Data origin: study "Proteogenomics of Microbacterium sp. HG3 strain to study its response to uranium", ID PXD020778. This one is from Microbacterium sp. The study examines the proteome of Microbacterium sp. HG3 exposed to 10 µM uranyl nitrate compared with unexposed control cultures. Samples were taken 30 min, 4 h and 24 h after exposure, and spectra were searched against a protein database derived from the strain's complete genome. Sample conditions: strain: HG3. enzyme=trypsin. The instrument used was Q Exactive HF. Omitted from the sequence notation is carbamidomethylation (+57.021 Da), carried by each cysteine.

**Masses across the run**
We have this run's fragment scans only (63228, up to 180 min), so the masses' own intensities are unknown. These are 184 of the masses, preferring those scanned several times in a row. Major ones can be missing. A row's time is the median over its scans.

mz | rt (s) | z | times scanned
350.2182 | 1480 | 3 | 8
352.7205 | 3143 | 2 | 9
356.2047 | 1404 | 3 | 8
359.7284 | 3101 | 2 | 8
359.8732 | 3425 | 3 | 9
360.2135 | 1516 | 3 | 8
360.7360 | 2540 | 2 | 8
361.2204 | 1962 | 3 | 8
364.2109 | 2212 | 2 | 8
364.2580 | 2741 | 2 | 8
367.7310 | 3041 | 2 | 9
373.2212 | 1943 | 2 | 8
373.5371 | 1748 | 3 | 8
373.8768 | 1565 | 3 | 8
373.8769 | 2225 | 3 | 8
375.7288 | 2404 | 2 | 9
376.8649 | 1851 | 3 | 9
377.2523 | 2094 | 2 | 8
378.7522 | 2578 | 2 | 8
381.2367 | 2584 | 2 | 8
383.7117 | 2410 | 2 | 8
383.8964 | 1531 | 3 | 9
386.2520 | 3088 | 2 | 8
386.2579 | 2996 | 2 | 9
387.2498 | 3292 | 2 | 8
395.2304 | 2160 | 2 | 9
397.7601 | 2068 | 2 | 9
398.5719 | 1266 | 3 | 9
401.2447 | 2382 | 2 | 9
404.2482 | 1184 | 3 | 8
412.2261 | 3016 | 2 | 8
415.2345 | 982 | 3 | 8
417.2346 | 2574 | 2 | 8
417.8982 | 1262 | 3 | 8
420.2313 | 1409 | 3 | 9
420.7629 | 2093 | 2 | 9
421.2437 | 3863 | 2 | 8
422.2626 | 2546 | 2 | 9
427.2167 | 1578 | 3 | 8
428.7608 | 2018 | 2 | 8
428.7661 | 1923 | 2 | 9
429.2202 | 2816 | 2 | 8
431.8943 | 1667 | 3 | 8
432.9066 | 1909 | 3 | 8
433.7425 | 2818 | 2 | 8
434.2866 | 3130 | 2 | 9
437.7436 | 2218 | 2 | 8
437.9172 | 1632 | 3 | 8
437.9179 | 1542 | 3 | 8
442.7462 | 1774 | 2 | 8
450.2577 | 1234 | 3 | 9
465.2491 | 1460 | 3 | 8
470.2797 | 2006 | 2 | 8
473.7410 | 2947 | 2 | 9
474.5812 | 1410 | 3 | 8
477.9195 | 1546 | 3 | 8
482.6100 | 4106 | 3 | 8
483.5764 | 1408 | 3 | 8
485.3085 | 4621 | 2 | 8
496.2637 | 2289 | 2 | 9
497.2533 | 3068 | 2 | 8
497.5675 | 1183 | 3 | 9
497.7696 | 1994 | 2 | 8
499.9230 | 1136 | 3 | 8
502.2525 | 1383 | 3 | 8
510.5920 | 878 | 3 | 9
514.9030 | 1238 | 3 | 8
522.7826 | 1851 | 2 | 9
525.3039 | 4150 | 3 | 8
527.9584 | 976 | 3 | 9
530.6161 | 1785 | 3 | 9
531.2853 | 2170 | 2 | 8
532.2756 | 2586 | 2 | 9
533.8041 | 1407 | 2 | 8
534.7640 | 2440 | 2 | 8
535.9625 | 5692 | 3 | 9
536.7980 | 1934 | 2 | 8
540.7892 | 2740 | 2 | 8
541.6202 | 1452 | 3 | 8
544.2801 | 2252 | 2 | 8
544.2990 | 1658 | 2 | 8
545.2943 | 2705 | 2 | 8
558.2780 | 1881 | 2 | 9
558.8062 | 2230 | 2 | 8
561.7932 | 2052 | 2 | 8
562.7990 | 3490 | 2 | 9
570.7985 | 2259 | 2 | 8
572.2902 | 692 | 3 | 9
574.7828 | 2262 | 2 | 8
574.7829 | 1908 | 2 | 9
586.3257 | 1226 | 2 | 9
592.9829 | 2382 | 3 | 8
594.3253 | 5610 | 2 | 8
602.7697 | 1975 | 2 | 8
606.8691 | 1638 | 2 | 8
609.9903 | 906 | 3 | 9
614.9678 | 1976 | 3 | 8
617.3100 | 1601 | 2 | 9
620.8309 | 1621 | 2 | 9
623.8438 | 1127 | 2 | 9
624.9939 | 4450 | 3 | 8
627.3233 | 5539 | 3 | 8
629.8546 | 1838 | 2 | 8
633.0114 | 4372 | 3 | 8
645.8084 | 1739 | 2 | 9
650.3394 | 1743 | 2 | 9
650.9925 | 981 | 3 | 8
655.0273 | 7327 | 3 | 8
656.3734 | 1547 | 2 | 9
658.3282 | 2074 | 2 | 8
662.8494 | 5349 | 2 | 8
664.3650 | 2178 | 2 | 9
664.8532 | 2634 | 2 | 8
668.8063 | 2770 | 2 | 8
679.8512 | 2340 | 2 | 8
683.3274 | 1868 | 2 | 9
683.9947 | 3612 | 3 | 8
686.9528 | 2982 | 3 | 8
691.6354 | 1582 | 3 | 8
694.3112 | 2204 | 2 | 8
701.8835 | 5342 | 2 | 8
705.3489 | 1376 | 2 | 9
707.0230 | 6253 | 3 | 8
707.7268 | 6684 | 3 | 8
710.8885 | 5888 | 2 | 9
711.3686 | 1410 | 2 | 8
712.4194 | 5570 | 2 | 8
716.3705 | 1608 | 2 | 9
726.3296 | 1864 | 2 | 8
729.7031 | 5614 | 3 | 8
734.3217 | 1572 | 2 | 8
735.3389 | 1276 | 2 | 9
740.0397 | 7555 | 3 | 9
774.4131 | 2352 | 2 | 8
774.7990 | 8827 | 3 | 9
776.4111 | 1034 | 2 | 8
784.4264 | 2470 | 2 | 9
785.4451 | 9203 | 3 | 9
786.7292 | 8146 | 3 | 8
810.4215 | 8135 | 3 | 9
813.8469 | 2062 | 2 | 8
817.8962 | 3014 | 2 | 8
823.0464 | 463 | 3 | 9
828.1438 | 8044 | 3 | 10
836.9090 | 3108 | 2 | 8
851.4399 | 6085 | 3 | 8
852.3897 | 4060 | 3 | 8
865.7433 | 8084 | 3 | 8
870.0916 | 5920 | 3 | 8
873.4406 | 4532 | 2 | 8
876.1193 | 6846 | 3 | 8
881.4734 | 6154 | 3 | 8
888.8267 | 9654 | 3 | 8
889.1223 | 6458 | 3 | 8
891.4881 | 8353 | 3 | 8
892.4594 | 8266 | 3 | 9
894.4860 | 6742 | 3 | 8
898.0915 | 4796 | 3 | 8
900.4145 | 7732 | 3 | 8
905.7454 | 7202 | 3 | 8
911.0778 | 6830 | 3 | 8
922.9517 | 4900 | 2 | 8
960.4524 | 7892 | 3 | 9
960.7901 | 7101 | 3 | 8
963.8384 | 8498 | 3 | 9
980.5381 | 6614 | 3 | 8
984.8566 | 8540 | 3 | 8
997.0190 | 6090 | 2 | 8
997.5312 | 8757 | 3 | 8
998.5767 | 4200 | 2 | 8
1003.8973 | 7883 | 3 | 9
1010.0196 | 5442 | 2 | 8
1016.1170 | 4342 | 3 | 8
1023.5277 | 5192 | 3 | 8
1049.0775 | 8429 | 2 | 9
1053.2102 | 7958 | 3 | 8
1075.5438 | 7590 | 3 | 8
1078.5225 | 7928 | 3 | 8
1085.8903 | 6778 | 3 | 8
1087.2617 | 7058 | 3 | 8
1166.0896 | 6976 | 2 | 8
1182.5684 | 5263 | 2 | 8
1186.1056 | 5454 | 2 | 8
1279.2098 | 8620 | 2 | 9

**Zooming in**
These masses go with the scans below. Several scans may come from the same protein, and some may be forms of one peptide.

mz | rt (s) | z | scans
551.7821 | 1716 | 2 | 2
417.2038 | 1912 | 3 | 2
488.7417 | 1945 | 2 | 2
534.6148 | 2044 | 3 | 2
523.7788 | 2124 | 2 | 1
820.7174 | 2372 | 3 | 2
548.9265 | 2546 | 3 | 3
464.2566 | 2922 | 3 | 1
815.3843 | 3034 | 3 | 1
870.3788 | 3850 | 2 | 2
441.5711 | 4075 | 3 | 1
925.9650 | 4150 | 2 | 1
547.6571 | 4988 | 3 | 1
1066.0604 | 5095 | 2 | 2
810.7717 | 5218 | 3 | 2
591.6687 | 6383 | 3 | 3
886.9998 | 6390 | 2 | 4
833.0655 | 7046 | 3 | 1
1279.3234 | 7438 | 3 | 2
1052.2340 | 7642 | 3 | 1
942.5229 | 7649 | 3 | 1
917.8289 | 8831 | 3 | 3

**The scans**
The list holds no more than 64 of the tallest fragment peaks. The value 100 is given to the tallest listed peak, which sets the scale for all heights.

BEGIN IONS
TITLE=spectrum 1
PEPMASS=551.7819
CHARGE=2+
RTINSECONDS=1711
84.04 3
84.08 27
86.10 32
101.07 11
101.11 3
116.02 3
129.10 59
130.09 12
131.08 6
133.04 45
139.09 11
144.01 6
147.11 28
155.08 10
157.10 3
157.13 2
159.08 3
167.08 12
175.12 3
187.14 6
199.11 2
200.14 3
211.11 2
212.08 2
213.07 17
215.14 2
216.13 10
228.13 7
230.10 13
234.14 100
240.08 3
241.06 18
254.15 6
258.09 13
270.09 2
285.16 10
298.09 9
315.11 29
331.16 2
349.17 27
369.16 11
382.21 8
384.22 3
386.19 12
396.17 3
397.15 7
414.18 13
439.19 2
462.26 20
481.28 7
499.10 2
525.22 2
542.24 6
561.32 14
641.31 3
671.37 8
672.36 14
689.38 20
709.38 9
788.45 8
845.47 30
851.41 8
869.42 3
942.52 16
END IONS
Annotation: 147.11 = y1 +K; 234.14 = y2 +S; 349.17 = y3 +D; 462.26 = y4 +L; 561.32 = y5 +V; 689.38 = y6 +Q; 788.45 = y7 +V; 845.47 = y8 +G; 942.52 = y9 +P; 258.09 = b2 +CP; 315.11 = b3 +G; 414.18 = b4 +V; 542.24 = b5 +Q; 641.31 = b6 +V; 869.42 = b8 +LD; 129.10 = y1-18; 130.09 = y1-17; 216.13 = y2-18; 331.16 = y3-18; 671.37 = y6-18; 672.36 = y6-17; 240.08 = b2-18; 396.17 = b4-18; 525.22 = b5-17; 851.41 = b8-18; 133.04 = a1; 230.10 = a2; 386.19 = a4; 155.08 = PG internal; 157.10 = GV internal; 200.14 = VQ-28 internal; 228.13 = VQ internal; 254.15 = PGV internal; 285.16 = GVQ internal; 382.21 = PGVQ internal; 384.22 = GVQV internal; 481.28 = PGVQV internal; 84.04 = immonium Q-17; 84.08 = immonium K-17; 86.10 = immonium L/I; 101.07 = immonium Q; 101.11 = immonium K
Peptide: CPGVQVLDSK [99%]

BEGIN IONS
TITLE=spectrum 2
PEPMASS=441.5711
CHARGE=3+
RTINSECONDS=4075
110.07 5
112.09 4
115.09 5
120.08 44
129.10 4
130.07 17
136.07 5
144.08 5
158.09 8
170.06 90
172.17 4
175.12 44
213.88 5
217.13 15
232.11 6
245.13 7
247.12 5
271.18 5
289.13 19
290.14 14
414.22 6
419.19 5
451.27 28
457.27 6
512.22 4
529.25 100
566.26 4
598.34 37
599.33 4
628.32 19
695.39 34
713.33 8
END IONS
Annotation: 175.12 = y1 +R; 451.27 = y3 +YL; 598.34 = y4 +F; 695.39 = y5 +P; 414.22 = b3 +RWA; 529.25 = b4 +D; 628.32 = b5 +V; 158.09 = y1-17; 271.18 = y2-17; 512.22 = b4-17; 217.13 = PF-28 internal; 245.13 = PF internal; 112.09 = immonium R-17; 120.08 = immonium F; 136.07 = immonium Y
Peptide: RWADVPFYLR [99%]
Protein: Glucose-6-phosphate dehydrogenase (zwf, A0ACD4BAP3, Microbacterium maritypicum)

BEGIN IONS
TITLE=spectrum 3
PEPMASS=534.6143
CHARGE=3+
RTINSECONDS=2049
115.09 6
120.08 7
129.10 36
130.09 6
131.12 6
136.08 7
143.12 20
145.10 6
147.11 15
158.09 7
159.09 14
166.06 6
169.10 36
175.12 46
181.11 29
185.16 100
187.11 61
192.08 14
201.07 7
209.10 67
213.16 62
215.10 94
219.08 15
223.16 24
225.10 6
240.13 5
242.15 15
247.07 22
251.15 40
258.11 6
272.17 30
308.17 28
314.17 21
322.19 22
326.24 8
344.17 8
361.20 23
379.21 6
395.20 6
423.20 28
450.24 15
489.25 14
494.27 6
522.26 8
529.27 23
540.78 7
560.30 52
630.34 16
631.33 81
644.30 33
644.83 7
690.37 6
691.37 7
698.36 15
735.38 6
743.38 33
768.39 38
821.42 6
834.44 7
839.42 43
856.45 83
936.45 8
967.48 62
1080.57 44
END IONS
Annotation: 175.12 = y1 +R; 361.20 = y2 +W; 489.25 = y3 +Q; 560.30 = y4 +A; 631.33 = y5 +A; 768.39 = y6 +H; 839.42 = y7 +A; 967.48 = y8 +Q; 1080.57 = y9 +L; 540.78 = y9^2; 644.83 = y11^2 +AH; 215.10 = b2 +VD; 314.17 = b3 +V; 522.26 = b5 +AH; 834.44 = b8 +LQA; 158.09 = y1-17; 344.17 = y2-17; 743.38 = y13-17^2; 187.11 = a2; 494.27 = a5; 181.11 = AH-28 internal; 209.10 = AH internal; 223.16 = HL-28 internal; 242.15 = LQ internal; 251.15 = HL internal; 308.17 = VAH internal; 322.19 = AHL internal; 379.21 = HLQ internal; 423.20 = DVAH internal; 450.24 = AHLQ internal; 159.09 = immonium W
Peptide: VDVAHLQAHAAQWR [99%]

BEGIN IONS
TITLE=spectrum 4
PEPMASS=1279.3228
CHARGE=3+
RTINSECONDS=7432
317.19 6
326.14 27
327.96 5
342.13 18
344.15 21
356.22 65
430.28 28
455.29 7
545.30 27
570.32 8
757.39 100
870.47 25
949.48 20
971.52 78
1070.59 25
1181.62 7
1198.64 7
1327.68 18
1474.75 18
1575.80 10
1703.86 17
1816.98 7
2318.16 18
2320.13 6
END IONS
Annotation: 317.19 = y3 +AAR; 430.28 = y4 +I; 545.30 = y5 +D; 757.39 = y7 +PD; 870.47 = y8 +L; 971.52 = y9 +T; 1070.59 = y10 +V; 1198.64 = y11 +Q; 1327.68 = y12 +E; 1474.75 = y13 +F; 1575.80 = y14 +T; 1703.86 = y16 +GA; 2318.16 = y22; 356.22 = b3 +LIE; 455.29 = b4 +V; 570.32 = b5 +D; 1181.62 = b22^2; 326.14 = EVD-18 internal; 342.13 = PDE internal; 344.15 = EVD internal
Peptide: LIEVDPDEPFILHPGEFALGATFEQVTLPDDIAAR [90%]

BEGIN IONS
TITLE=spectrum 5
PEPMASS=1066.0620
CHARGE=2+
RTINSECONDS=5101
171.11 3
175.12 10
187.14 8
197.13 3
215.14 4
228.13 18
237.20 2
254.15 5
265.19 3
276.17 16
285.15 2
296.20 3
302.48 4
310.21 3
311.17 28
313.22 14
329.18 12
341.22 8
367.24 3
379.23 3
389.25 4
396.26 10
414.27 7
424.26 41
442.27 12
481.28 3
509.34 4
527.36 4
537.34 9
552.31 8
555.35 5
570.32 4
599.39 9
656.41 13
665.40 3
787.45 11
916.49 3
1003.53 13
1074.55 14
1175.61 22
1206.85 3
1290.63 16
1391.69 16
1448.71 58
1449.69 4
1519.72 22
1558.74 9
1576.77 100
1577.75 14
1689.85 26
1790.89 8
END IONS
Annotation: 175.12 = y1 +R; 276.17 = y2 +T; 389.25 = y3 +I; 599.39 = y5 +PL; 656.41 = y6 +G; 787.45 = y7 +M; 916.49 = y8 +E; 1003.53 = y9 +S; 1074.55 = y10 +A; 1175.61 = y11 +T; 1290.63 = y12 +D; 1391.69 = y13 +T; 1448.71 = y14 +G; 1519.72 = y15 +A; 1576.77 = y16 +G; 1689.85 = y17 +I; 1790.89 = y18 +T; 171.11 = b2 +IG; 228.13 = b3 +G; 341.22 = b4 +L; 442.27 = b5 +T; 555.35 = b6 +I; 1558.74 = y16-18; 424.26 = b5-18; 537.34 = b6-18; 665.40 = b8-18; 313.22 = a4; 414.27 = a5; 527.36 = a6; 187.14 = LT-28 internal; 197.13 = LT-18 internal; 215.14 = LT internal; 329.18 = GGLT internal
Peptide: IGGLTIGAGTDTASEMGPLITR [99%]

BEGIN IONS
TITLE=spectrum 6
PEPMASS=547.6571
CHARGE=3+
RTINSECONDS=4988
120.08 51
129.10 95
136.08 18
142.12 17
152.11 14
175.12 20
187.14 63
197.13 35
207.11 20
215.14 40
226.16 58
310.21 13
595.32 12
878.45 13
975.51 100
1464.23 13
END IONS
Annotation: 175.12 = y1 +R; 595.32 = y5; 878.45 = y7 +PW; 975.51 = y8 +P; 215.14 = b2 +LT; 197.13 = b2-18; 310.21 = b3-18; 187.14 = a2; 226.16 = PK internal; 120.08 = immonium F
Peptide: LTILPKPPWFVSSR [90%]

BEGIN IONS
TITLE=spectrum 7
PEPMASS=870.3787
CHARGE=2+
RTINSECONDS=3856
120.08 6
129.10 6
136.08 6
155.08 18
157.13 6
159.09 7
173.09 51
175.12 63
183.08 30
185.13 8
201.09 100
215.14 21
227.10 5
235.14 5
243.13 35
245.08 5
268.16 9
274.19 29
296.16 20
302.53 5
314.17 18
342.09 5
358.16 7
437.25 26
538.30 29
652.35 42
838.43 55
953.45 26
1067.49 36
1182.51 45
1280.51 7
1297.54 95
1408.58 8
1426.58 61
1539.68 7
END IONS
Annotation: 175.12 = y1 +R; 274.19 = y2 +V; 437.25 = y3 +Y; 538.30 = y4 +T; 652.35 = y5 +N; 838.43 = y6 +W; 953.45 = y7 +D; 1067.49 = y8 +N; 1182.51 = y9 +D; 1297.54 = y10 +D; 1426.58 = y11 +E; 1539.68 = y12 +L; 201.09 = b2 +EA; 314.17 = b3 +L; 1280.51 = y10-17; 1408.58 = y11-18; 183.08 = b2-18; 296.16 = b3-18; 173.09 = a2; 157.13 = AL-28 internal; 185.13 = AL internal; 215.14 = LE-28 internal; 243.13 = LE internal; 245.08 = ED internal; 358.16 = LED internal; 136.08 = immonium Y; 159.09 = immonium W
Peptide: EALEDDNDWNTYVR [99%]
Protein: Endolytic transglycosylase MltG (mltG, A0ACD4BB61, Microbacterium maritypicum)

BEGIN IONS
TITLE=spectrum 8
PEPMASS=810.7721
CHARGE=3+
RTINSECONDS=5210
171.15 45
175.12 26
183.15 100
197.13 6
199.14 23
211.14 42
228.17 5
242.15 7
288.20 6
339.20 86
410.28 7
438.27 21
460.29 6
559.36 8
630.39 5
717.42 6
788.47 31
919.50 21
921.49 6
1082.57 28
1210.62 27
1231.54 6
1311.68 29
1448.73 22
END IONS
Annotation: 175.12 = y1 +R; 288.20 = y2 +L; 460.29 = y4 +TA; 559.36 = y5 +V; 630.39 = y6 +A; 717.42 = y7 +S; 788.47 = y8 +A; 919.50 = y9 +M; 1082.57 = y10 +Y; 1210.62 = y11 +Q; 1311.68 = y12 +T; 1448.73 = y13 +H; 199.14 = b2 +VV; 171.15 = a2; 183.15 = PL-28 internal; 197.13 = VP internal; 211.14 = PL internal; 242.15 = LQ internal; 339.20 = PLQ internal; 438.27 = VPLQ internal
Peptide: VVPLQVAGAFHTQYMASAVTALR [99%]

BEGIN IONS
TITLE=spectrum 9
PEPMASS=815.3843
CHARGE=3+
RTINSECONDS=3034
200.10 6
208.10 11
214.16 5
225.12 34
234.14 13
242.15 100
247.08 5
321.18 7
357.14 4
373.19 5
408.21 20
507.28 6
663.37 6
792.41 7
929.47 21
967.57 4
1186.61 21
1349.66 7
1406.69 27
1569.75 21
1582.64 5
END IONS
Annotation: 234.14 = y2 +SK; 321.18 = y3 +S; 408.21 = y4 +S; 507.28 = y5 +V; 663.37 = y7 +GV; 792.41 = y8 +E; 929.47 = y9 +H; 1186.61 = y12 +GSL; 1349.66 = y13 +Y; 1406.69 = y14 +G; 1569.75 = y15 +Y; 242.15 = b2 +LQ; 373.19 = b3 +M; 225.12 = b2-17; 214.16 = a2; 200.10 = AQ internal; 247.08 = MD internal
Peptide: LQMDSTAQYGYGSLHEGVVSSSK [99%]
Protein: Endolytic transglycosylase MltG (mltG, A0ACD4BB61, Microbacterium maritypicum)

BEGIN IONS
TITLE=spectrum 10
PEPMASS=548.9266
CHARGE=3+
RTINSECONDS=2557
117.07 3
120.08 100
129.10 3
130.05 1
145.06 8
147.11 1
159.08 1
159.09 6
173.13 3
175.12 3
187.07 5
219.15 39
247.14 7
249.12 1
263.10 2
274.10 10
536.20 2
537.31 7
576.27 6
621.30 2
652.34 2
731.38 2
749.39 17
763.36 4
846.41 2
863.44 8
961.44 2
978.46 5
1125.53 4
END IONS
Annotation: 147.11 = y1 +K; 537.31 = y4 +SFR; 652.34 = y5 +D; 749.39 = y6 +P; 863.44 = y7 +N; 978.46 = y8 +D; 1125.53 = y9 +F; 247.14 = b2 +FV; 129.10 = y1-18; 731.38 = y6-18; 846.41 = y7-17; 961.44 = y8-17; 219.15 = a2; 117.07 = SG-28 internal; 145.06 = SG internal; 159.08 = GE-28 internal; 187.07 = GE internal; 263.10 = FD internal; 274.10 = SGE internal; 120.08 = immonium F
Peptide: FVSGEFDNPDSFRK [99%]
Protein: Glucose-6-phosphate dehydrogenase (zwf, A0ACD4BAP3, Microbacterium maritypicum)

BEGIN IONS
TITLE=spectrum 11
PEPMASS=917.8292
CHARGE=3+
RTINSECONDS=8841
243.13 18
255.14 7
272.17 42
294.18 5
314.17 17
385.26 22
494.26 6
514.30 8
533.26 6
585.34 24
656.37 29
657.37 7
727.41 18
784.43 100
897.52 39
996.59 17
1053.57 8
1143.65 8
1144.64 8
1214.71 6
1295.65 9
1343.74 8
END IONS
Annotation: 272.17 = y2 +PR; 385.26 = y3 +L; 514.30 = y4 +E; 585.34 = y5 +A; 656.37 = y6 +A; 727.41 = y7 +A; 784.43 = y8 +G; 897.52 = y9 +L; 996.59 = y10 +V; 1143.65 = y11 +F; 1343.74 = y13 +EA; 1053.57 = b12; 1295.65 = b15 +NGA; 255.14 = y2-17; 494.26 = b5-18; 243.13 = IE internal; 314.17 = AIE internal
Peptide: EPIATGAAASLANGAIEAFVLGAAAELPR [90%]

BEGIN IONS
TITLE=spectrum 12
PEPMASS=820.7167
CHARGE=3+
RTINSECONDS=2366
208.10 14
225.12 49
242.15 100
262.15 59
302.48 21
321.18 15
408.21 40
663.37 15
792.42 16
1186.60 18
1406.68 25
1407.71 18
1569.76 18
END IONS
Relative to scan 9, the neutral mass is about 16.00 Da heavier. The peaks in common include that scan's b2, y3, y4, y7, y8, y12, y14 and y15.
Annotation: 321.18 = y3 +SSK; 408.21 = y4 +S; 663.37 = y7 +GVV; 792.42 = y8 +E; 1186.60 = y12; 1406.68 = y14 +GY; 1569.76 = y15 +Y; 242.15 = b2 +LQ; 225.12 = b2-17
Peptide: LQM[Oxidation]DSTAQYGYGSLHEGVVSSSK [90%]
Protein: Endolytic transglycosylase MltG (mltG, A0ACD4BB61, Microbacterium maritypicum)

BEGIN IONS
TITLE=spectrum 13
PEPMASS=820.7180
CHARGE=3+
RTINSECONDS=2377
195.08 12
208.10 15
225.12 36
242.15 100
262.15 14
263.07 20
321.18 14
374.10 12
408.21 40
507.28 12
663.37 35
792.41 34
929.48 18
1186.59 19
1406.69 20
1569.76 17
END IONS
The same precursor as scan 12 and at about the same time. Shared peaks include scan 12's b2, y3, y4, y7, y8, y12, y14 and y15.
Annotation: 321.18 = y3 +SSK; 408.21 = y4 +S; 507.28 = y5 +V; 663.37 = y7 +GV; 792.41 = y8 +E; 929.48 = y9 +H; 1186.59 = y12 +GSL; 1406.69 = y14 +GY; 1569.76 = y15 +Y; 242.15 = b2 +LQ; 225.12 = b2-17; 263.07 = M[Oxidation]D internal
Peptide: LQM[Oxidation]DSTAQYGYGSLHEGVVSSSK [90%]
Protein: Endolytic transglycosylase MltG (mltG, A0ACD4BB61, Microbacterium maritypicum)

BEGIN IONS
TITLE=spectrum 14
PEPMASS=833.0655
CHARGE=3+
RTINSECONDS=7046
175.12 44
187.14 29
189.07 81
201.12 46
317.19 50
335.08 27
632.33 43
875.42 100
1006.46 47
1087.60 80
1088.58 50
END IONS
Annotation: 175.12 = y1 +R; 317.19 = y3 +AA; 632.33 = y6 +VTD; 875.42 = y9 +GAD; 1006.46 = y10 +M; 189.07 = b2 +GM; 201.12 = VT internal
Peptide: GMVAFEGIDKLMAQMGADVTDAAR [90%]

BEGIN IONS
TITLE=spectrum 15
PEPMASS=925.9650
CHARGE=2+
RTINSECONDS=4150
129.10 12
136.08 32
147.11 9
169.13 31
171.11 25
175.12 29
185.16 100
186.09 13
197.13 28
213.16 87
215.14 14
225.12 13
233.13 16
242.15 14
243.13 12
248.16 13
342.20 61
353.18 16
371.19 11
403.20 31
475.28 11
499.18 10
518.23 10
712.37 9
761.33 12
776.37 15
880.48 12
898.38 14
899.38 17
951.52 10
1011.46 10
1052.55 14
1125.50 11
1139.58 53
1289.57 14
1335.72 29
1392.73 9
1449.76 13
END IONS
Annotation: 147.11 = y1 +K; 248.16 = y2 +T; 475.28 = y5 +AGV; 880.48 = y8 +LYE; 951.52 = y9 +A; 1335.72 = y13; 1392.73 = y14 +G; 1449.76 = y15 +G; 186.09 = b2 +QG; 129.10 = y1-18; 499.18 = b6-17; 136.08 = immonium Y
Peptide: QGDTGGPVSTALYEAGVTK [99%]
Protein: Endolytic transglycosylase MltG (mltG, A0ACD4BB61, Microbacterium maritypicum)
Likely co-fragmented peptide: VIELQPTPYGDCLYNLHQDDNNR, 3+, precursor 925.43. Ions: 175.12 = y1; 213.16 = b2; 342.20 = b3; 403.20 = y3; 518.23 = y4; 898.38 = y7; 1011.46 = y8; 1125.50 = y9

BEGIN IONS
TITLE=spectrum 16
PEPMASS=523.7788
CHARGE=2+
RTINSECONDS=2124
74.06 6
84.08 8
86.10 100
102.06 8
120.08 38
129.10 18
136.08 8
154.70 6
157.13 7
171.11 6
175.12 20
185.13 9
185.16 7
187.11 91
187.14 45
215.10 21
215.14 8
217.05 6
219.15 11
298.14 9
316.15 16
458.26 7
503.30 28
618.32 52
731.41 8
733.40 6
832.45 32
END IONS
Annotation: 175.12 = y1 +R; 503.30 = y5; 618.32 = y6 +D; 731.41 = y7 +I; 832.45 = y8 +T; 215.10 = b2 +DV; 316.15 = b3 +T; 298.14 = b3-18; 187.11 = a2; 171.11 = AV internal; 187.14 = TI-28 internal; 215.14 = TI internal; 74.06 = immonium T; 86.10 = immonium L/I
Peptide: DVTIDTGAVR [99%]

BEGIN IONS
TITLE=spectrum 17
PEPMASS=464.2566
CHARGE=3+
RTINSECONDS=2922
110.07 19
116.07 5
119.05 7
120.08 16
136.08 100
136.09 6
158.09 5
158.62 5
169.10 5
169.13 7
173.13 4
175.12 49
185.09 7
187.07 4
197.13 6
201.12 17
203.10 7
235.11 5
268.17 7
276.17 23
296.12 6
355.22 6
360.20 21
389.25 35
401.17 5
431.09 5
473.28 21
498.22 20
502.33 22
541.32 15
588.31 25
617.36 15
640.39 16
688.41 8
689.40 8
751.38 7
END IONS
Annotation: 175.12 = y1 +R; 360.20 = y3 +AN; 473.28 = y4 +L; 588.31 = y5 +D; 751.38 = y6 +Y; 541.32 = b5; 640.39 = b6 +V; 158.09 = y1-17; 355.22 = b3-18; 169.10 = PA internal; 268.17 = PAV internal; 136.08 = immonium Y
Peptide: KLMPAVYDLANR [99%]
Protein: Glucose-6-phosphate dehydrogenase (zwf, A0ACD4BAP3, Microbacterium maritypicum)

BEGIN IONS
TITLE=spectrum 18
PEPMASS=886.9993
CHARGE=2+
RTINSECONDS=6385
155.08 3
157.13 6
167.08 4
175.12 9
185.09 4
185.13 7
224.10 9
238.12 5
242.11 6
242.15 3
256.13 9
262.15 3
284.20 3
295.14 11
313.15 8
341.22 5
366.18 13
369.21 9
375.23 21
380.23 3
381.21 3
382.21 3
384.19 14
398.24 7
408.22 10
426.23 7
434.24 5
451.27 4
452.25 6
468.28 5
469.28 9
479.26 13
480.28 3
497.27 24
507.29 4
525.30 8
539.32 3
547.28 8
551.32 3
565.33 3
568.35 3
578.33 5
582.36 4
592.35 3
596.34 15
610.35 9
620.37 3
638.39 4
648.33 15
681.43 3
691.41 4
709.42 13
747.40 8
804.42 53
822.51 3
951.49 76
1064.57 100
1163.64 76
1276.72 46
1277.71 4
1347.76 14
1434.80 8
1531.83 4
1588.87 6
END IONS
Annotation: 175.12 = y1 +R; 262.15 = y2 +S; 375.23 = y3 +L; 547.28 = y5 +GD; 648.33 = y6 +T; 747.40 = y7 +V; 804.42 = y8 +G; 951.49 = y9 +F; 1064.57 = y10 +I; 1163.64 = y11 +V; 1276.72 = y12 +L; 1347.76 = y13 +A; 1434.80 = y14 +S; 1531.83 = y15 +P; 1588.87 = y16 +G; 185.13 = b2 +IA; 242.15 = b3 +G; 426.23 = b5 +PS; 497.27 = b6 +A; 610.35 = b7 +L; 709.42 = b8 +V; 822.51 = b9 +I; 408.22 = b5-18; 479.26 = b6-18; 592.35 = b7-18; 691.41 = b8-18; 157.13 = a2; 398.24 = a5; 469.28 = a6; 582.36 = a7; 681.43 = a8; 155.08 = GP internal; 167.08 = PS-18 internal; 185.09 = PS internal; 224.10 = GPS-18 internal; 238.12 = PSA-18 internal; 242.11 = GPS internal; 256.13 = PSA internal; 284.20 = ALV internal; 313.15 = AGPS internal; 369.21 = PSAL internal; 468.28 = PSALV internal
Peptide: IAGPSALVIFGVTGDLSR [99%]
Protein: Glucose-6-phosphate dehydrogenase (zwf, A0ACD4BAP3, Microbacterium maritypicum)

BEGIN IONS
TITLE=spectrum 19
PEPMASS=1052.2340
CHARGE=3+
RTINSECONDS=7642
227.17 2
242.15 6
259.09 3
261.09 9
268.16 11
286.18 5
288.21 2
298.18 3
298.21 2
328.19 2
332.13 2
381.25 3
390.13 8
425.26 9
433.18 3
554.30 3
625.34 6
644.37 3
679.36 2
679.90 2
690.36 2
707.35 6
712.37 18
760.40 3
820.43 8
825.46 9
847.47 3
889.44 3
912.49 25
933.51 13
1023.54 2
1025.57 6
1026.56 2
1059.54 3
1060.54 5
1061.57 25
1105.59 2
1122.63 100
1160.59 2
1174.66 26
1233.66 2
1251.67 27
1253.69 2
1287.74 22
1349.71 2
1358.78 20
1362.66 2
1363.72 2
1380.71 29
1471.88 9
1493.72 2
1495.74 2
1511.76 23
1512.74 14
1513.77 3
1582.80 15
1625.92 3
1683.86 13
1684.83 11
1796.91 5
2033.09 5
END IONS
Annotation: 288.21 = y2 +LR; 425.26 = y3 +H; 554.30 = y4 +E; 625.34 = y5 +A; 712.37 = y6 +S; 825.46 = y7 +L; 912.49 = y8 +S; 1025.57 = y9 +I; 1122.63 = y10 +P; 1251.67 = y11 +E; 1380.71 = y12 +E; 1511.76 = y13 +M; 1582.80 = y14 +A; 1683.86 = y15 +T; 1796.91 = y16 +L; 328.19 = b3 +DVI; 707.35 = b6 +QNH; 820.43 = b7 +L; 933.51 = b8 +L; 1061.57 = b9 +Q; 1174.66 = b10 +L; 1287.74 = b11 +L; 644.37 = b11^2; 1358.78 = b12 +A; 679.90 = b12^2; 1471.88 = b13 +L; 2033.09 = b18; 1105.59 = y10-17; 1233.66 = y11-18; 1493.72 = y13-18; 1625.92 = b15-18; 227.17 = LL internal; 259.09 = EE internal; 261.09 = ME internal; 268.16 = ALT-18 internal; 286.18 = ALT internal; 298.18 = PIS internal; 298.21 = LLA internal; 332.13 = AME internal; 390.13 = MEE internal; 433.18 = TAME internal
Peptide: DVIQNHLLQLLALTAMEEPISLSAEHLR [99%]
Protein: Glucose-6-phosphate dehydrogenase (zwf, A0ACD4BAP3, Microbacterium maritypicum)
Likely co-fragmented peptide: GLAQSLNEHEIGVVVLGEFTGIEAGQEVTR, 3+, precursor 1051.55. Ions: 242.15 = b3; 760.40 = y7; 889.44 = y8; 1160.59 = y11

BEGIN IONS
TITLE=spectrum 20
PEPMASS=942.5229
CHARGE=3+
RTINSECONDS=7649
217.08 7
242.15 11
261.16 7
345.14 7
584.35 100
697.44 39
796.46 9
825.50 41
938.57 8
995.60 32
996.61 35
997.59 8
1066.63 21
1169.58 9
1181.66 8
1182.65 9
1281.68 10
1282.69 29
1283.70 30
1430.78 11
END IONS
Annotation: nothing assigned
Peptide: no reliable match

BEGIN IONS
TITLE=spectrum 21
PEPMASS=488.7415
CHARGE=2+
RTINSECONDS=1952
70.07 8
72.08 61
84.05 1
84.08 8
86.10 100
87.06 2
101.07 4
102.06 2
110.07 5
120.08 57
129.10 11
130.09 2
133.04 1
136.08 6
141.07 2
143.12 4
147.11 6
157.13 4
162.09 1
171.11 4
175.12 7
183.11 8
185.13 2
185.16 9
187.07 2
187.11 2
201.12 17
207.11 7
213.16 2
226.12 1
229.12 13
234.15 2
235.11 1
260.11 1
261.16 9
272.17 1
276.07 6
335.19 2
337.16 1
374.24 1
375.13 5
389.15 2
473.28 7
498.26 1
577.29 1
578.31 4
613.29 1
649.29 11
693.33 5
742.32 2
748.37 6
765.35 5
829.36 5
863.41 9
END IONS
Annotation: 147.11 = y1 +K; 261.16 = y2 +N; 374.24 = y3 +I; 649.29 = y5 +CD; 748.37 = y6 +V; 229.12 = b2 +LD; 129.10 = y1-18; 130.09 = y1-17; 201.12 = a2; 260.11 = VC internal; 276.07 = CD internal; 375.13 = DVC internal; 389.15 = CDI internal; 72.08 = immonium V; 84.08 = immonium K-17; 86.10 = immonium L/I; 87.06 = immonium N; 133.04 = immonium C(cam)
Peptide: LDVCDINK [99%]

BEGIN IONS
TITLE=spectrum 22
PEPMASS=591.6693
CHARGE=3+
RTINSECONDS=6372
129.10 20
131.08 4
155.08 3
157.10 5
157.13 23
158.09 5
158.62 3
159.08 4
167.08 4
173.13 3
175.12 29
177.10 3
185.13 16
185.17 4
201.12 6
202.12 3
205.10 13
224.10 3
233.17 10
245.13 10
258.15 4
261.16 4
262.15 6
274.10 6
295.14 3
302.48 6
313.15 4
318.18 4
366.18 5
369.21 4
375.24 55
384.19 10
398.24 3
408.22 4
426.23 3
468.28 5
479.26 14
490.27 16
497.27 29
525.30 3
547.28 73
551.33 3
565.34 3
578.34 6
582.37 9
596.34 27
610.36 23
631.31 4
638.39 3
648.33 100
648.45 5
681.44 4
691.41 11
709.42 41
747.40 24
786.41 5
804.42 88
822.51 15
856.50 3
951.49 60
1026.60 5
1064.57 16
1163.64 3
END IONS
The same neutral mass as scan 18, in a different charge state and at about the same time. Shared peaks include that scan's y3, y5, y6, y7, y8, y9, y10 and y11.
Annotation: 175.12 = y1 +R; 262.15 = y2 +S; 375.24 = y3 +L; 490.27 = y4 +D; 547.28 = y5 +G; 648.33 = y6 +T; 747.40 = y7 +V; 804.42 = y8 +G; 951.49 = y9 +F; 1064.57 = y10 +I; 1163.64 = y11 +V; 185.13 = b2 +IA; 426.23 = b5 +GPS; 497.27 = b6 +A; 610.36 = b7 +L; 709.42 = b8 +V; 822.51 = b9 +I; 1026.60 = b11 +FG; 158.09 = y1-17; 245.13 = y2-17; 631.31 = y6-17; 786.41 = y8-18; 408.22 = b5-18; 479.26 = b6-18; 691.41 = b8-18; 157.13 = a2; 398.24 = a5; 129.10 = GV-28 internal; 131.08 = SA-28 internal; 155.08 = GP internal; 157.10 = GV internal; 159.08 = SA internal; 173.13 = VT-28 internal; 201.12 = VT internal; 205.10 = FG internal; 233.17 = IF-28 internal; 258.15 = GVT internal; 261.16 = IF internal; 274.10 = TGD internal; 313.15 = AGPS internal; 318.18 = IFG internal; 369.21 = PSAL internal; 468.28 = PSALV internal
Peptide: IAGPSALVIFGVTGDLSR [99%]
Protein: Glucose-6-phosphate dehydrogenase (zwf, A0ACD4BAP3, Microbacterium maritypicum)

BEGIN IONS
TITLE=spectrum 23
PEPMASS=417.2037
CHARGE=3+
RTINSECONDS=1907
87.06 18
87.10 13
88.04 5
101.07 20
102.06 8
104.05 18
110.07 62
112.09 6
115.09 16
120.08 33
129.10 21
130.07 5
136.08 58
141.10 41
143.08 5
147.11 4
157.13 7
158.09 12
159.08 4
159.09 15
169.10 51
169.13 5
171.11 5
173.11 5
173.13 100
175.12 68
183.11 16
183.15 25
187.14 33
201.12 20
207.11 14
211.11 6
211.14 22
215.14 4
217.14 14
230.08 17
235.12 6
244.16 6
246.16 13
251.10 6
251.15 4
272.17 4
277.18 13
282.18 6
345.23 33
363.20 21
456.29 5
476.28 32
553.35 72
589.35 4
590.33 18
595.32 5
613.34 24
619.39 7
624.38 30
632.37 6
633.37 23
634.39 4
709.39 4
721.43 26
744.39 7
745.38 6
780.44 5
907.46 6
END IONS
Annotation: 175.12 = y1 +R; 363.20 = y3 +ST; 476.28 = y4 +L; 613.34 = y5 +H; 744.39 = y6 +M; 907.46 = y7 +Y; 158.09 = y1-17; 595.32 = y5-18; 211.11 = b2-17; 87.06 = immonium N; 88.04 = immonium D; 104.05 = immonium M; 110.07 = immonium H; 112.09 = immonium R-17; 136.08 = immonium Y
Peptide: LNDYMHLSTR [99%]
Likely co-fragmented peptide: IPAPLAPR, 2+, precursor 417.76. Ions: 211.14 = b2; 272.17 = y2; 282.18 = b3; 456.29 = y4; 553.35 = y5; 624.38 = y6; 721.43 = y7

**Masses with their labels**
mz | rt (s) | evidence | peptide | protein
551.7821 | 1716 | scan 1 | CPGVQVLDSK | -
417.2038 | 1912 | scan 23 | LNDYMHLSTR | -
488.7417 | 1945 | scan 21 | LDVCDINK | -
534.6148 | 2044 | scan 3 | VDVAHLQAHAAQWR | -
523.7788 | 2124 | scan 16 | DVTIDTGAVR | -
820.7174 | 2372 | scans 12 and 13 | LQM[Oxidation]DSTAQYGYGSLHEGVVSSSK | mltG
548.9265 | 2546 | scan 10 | FVSGEFDNPDSFRK | zwf
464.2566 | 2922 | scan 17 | KLMPAVYDLANR | zwf
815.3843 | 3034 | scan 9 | LQMDSTAQYGYGSLHEGVVSSSK | mltG
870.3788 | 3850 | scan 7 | EALEDDNDWNTYVR | mltG
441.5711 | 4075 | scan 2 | RWADVPFYLR | zwf
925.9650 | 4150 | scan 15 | QGDTGGPVSTALYEAGVTK | mltG
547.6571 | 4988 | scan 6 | LTILPKPPWFVSSR | -
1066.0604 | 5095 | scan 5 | IGGLTIGAGTDTASEMGPLITR | -
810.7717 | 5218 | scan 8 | VVPLQVAGAFHTQYMASAVTALR | -
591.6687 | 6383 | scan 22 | IAGPSALVIFGVTGDLSR | zwf
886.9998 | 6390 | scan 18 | IAGPSALVIFGVTGDLSR | zwf
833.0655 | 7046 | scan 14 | GMVAFEGIDKLMAQMGADVTDAAR | -
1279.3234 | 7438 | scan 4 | LIEVDPDEPFILHPGEFALGATFEQVTLPDDIAAR | -
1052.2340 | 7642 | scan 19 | DVIQNHLLQLLALTAMEEPISLSAEHLR | zwf
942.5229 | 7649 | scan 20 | unknown | -
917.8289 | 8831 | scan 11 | EPIATGAAASLANGAIEAFVLGAAAELPR | -

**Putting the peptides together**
- Scans 2, 10, 17, 18, 19 and 22: 5 peptides of Glucose-6-phosphate dehydrogenase (zwf, A0ACD4BAP3, Microbacterium maritypicum). These scans cover residues 23-40, 42-53, 105-118, 264-291 and 355-364 of its 516 residues.
- Scans 7, 9, 12, 13 and 15: 3 peptides of Endolytic transglycosylase MltG (mltG, A0ACD4BB61, Microbacterium maritypicum). These scans cover residues 213-231 and 401-437 of its 505 residues.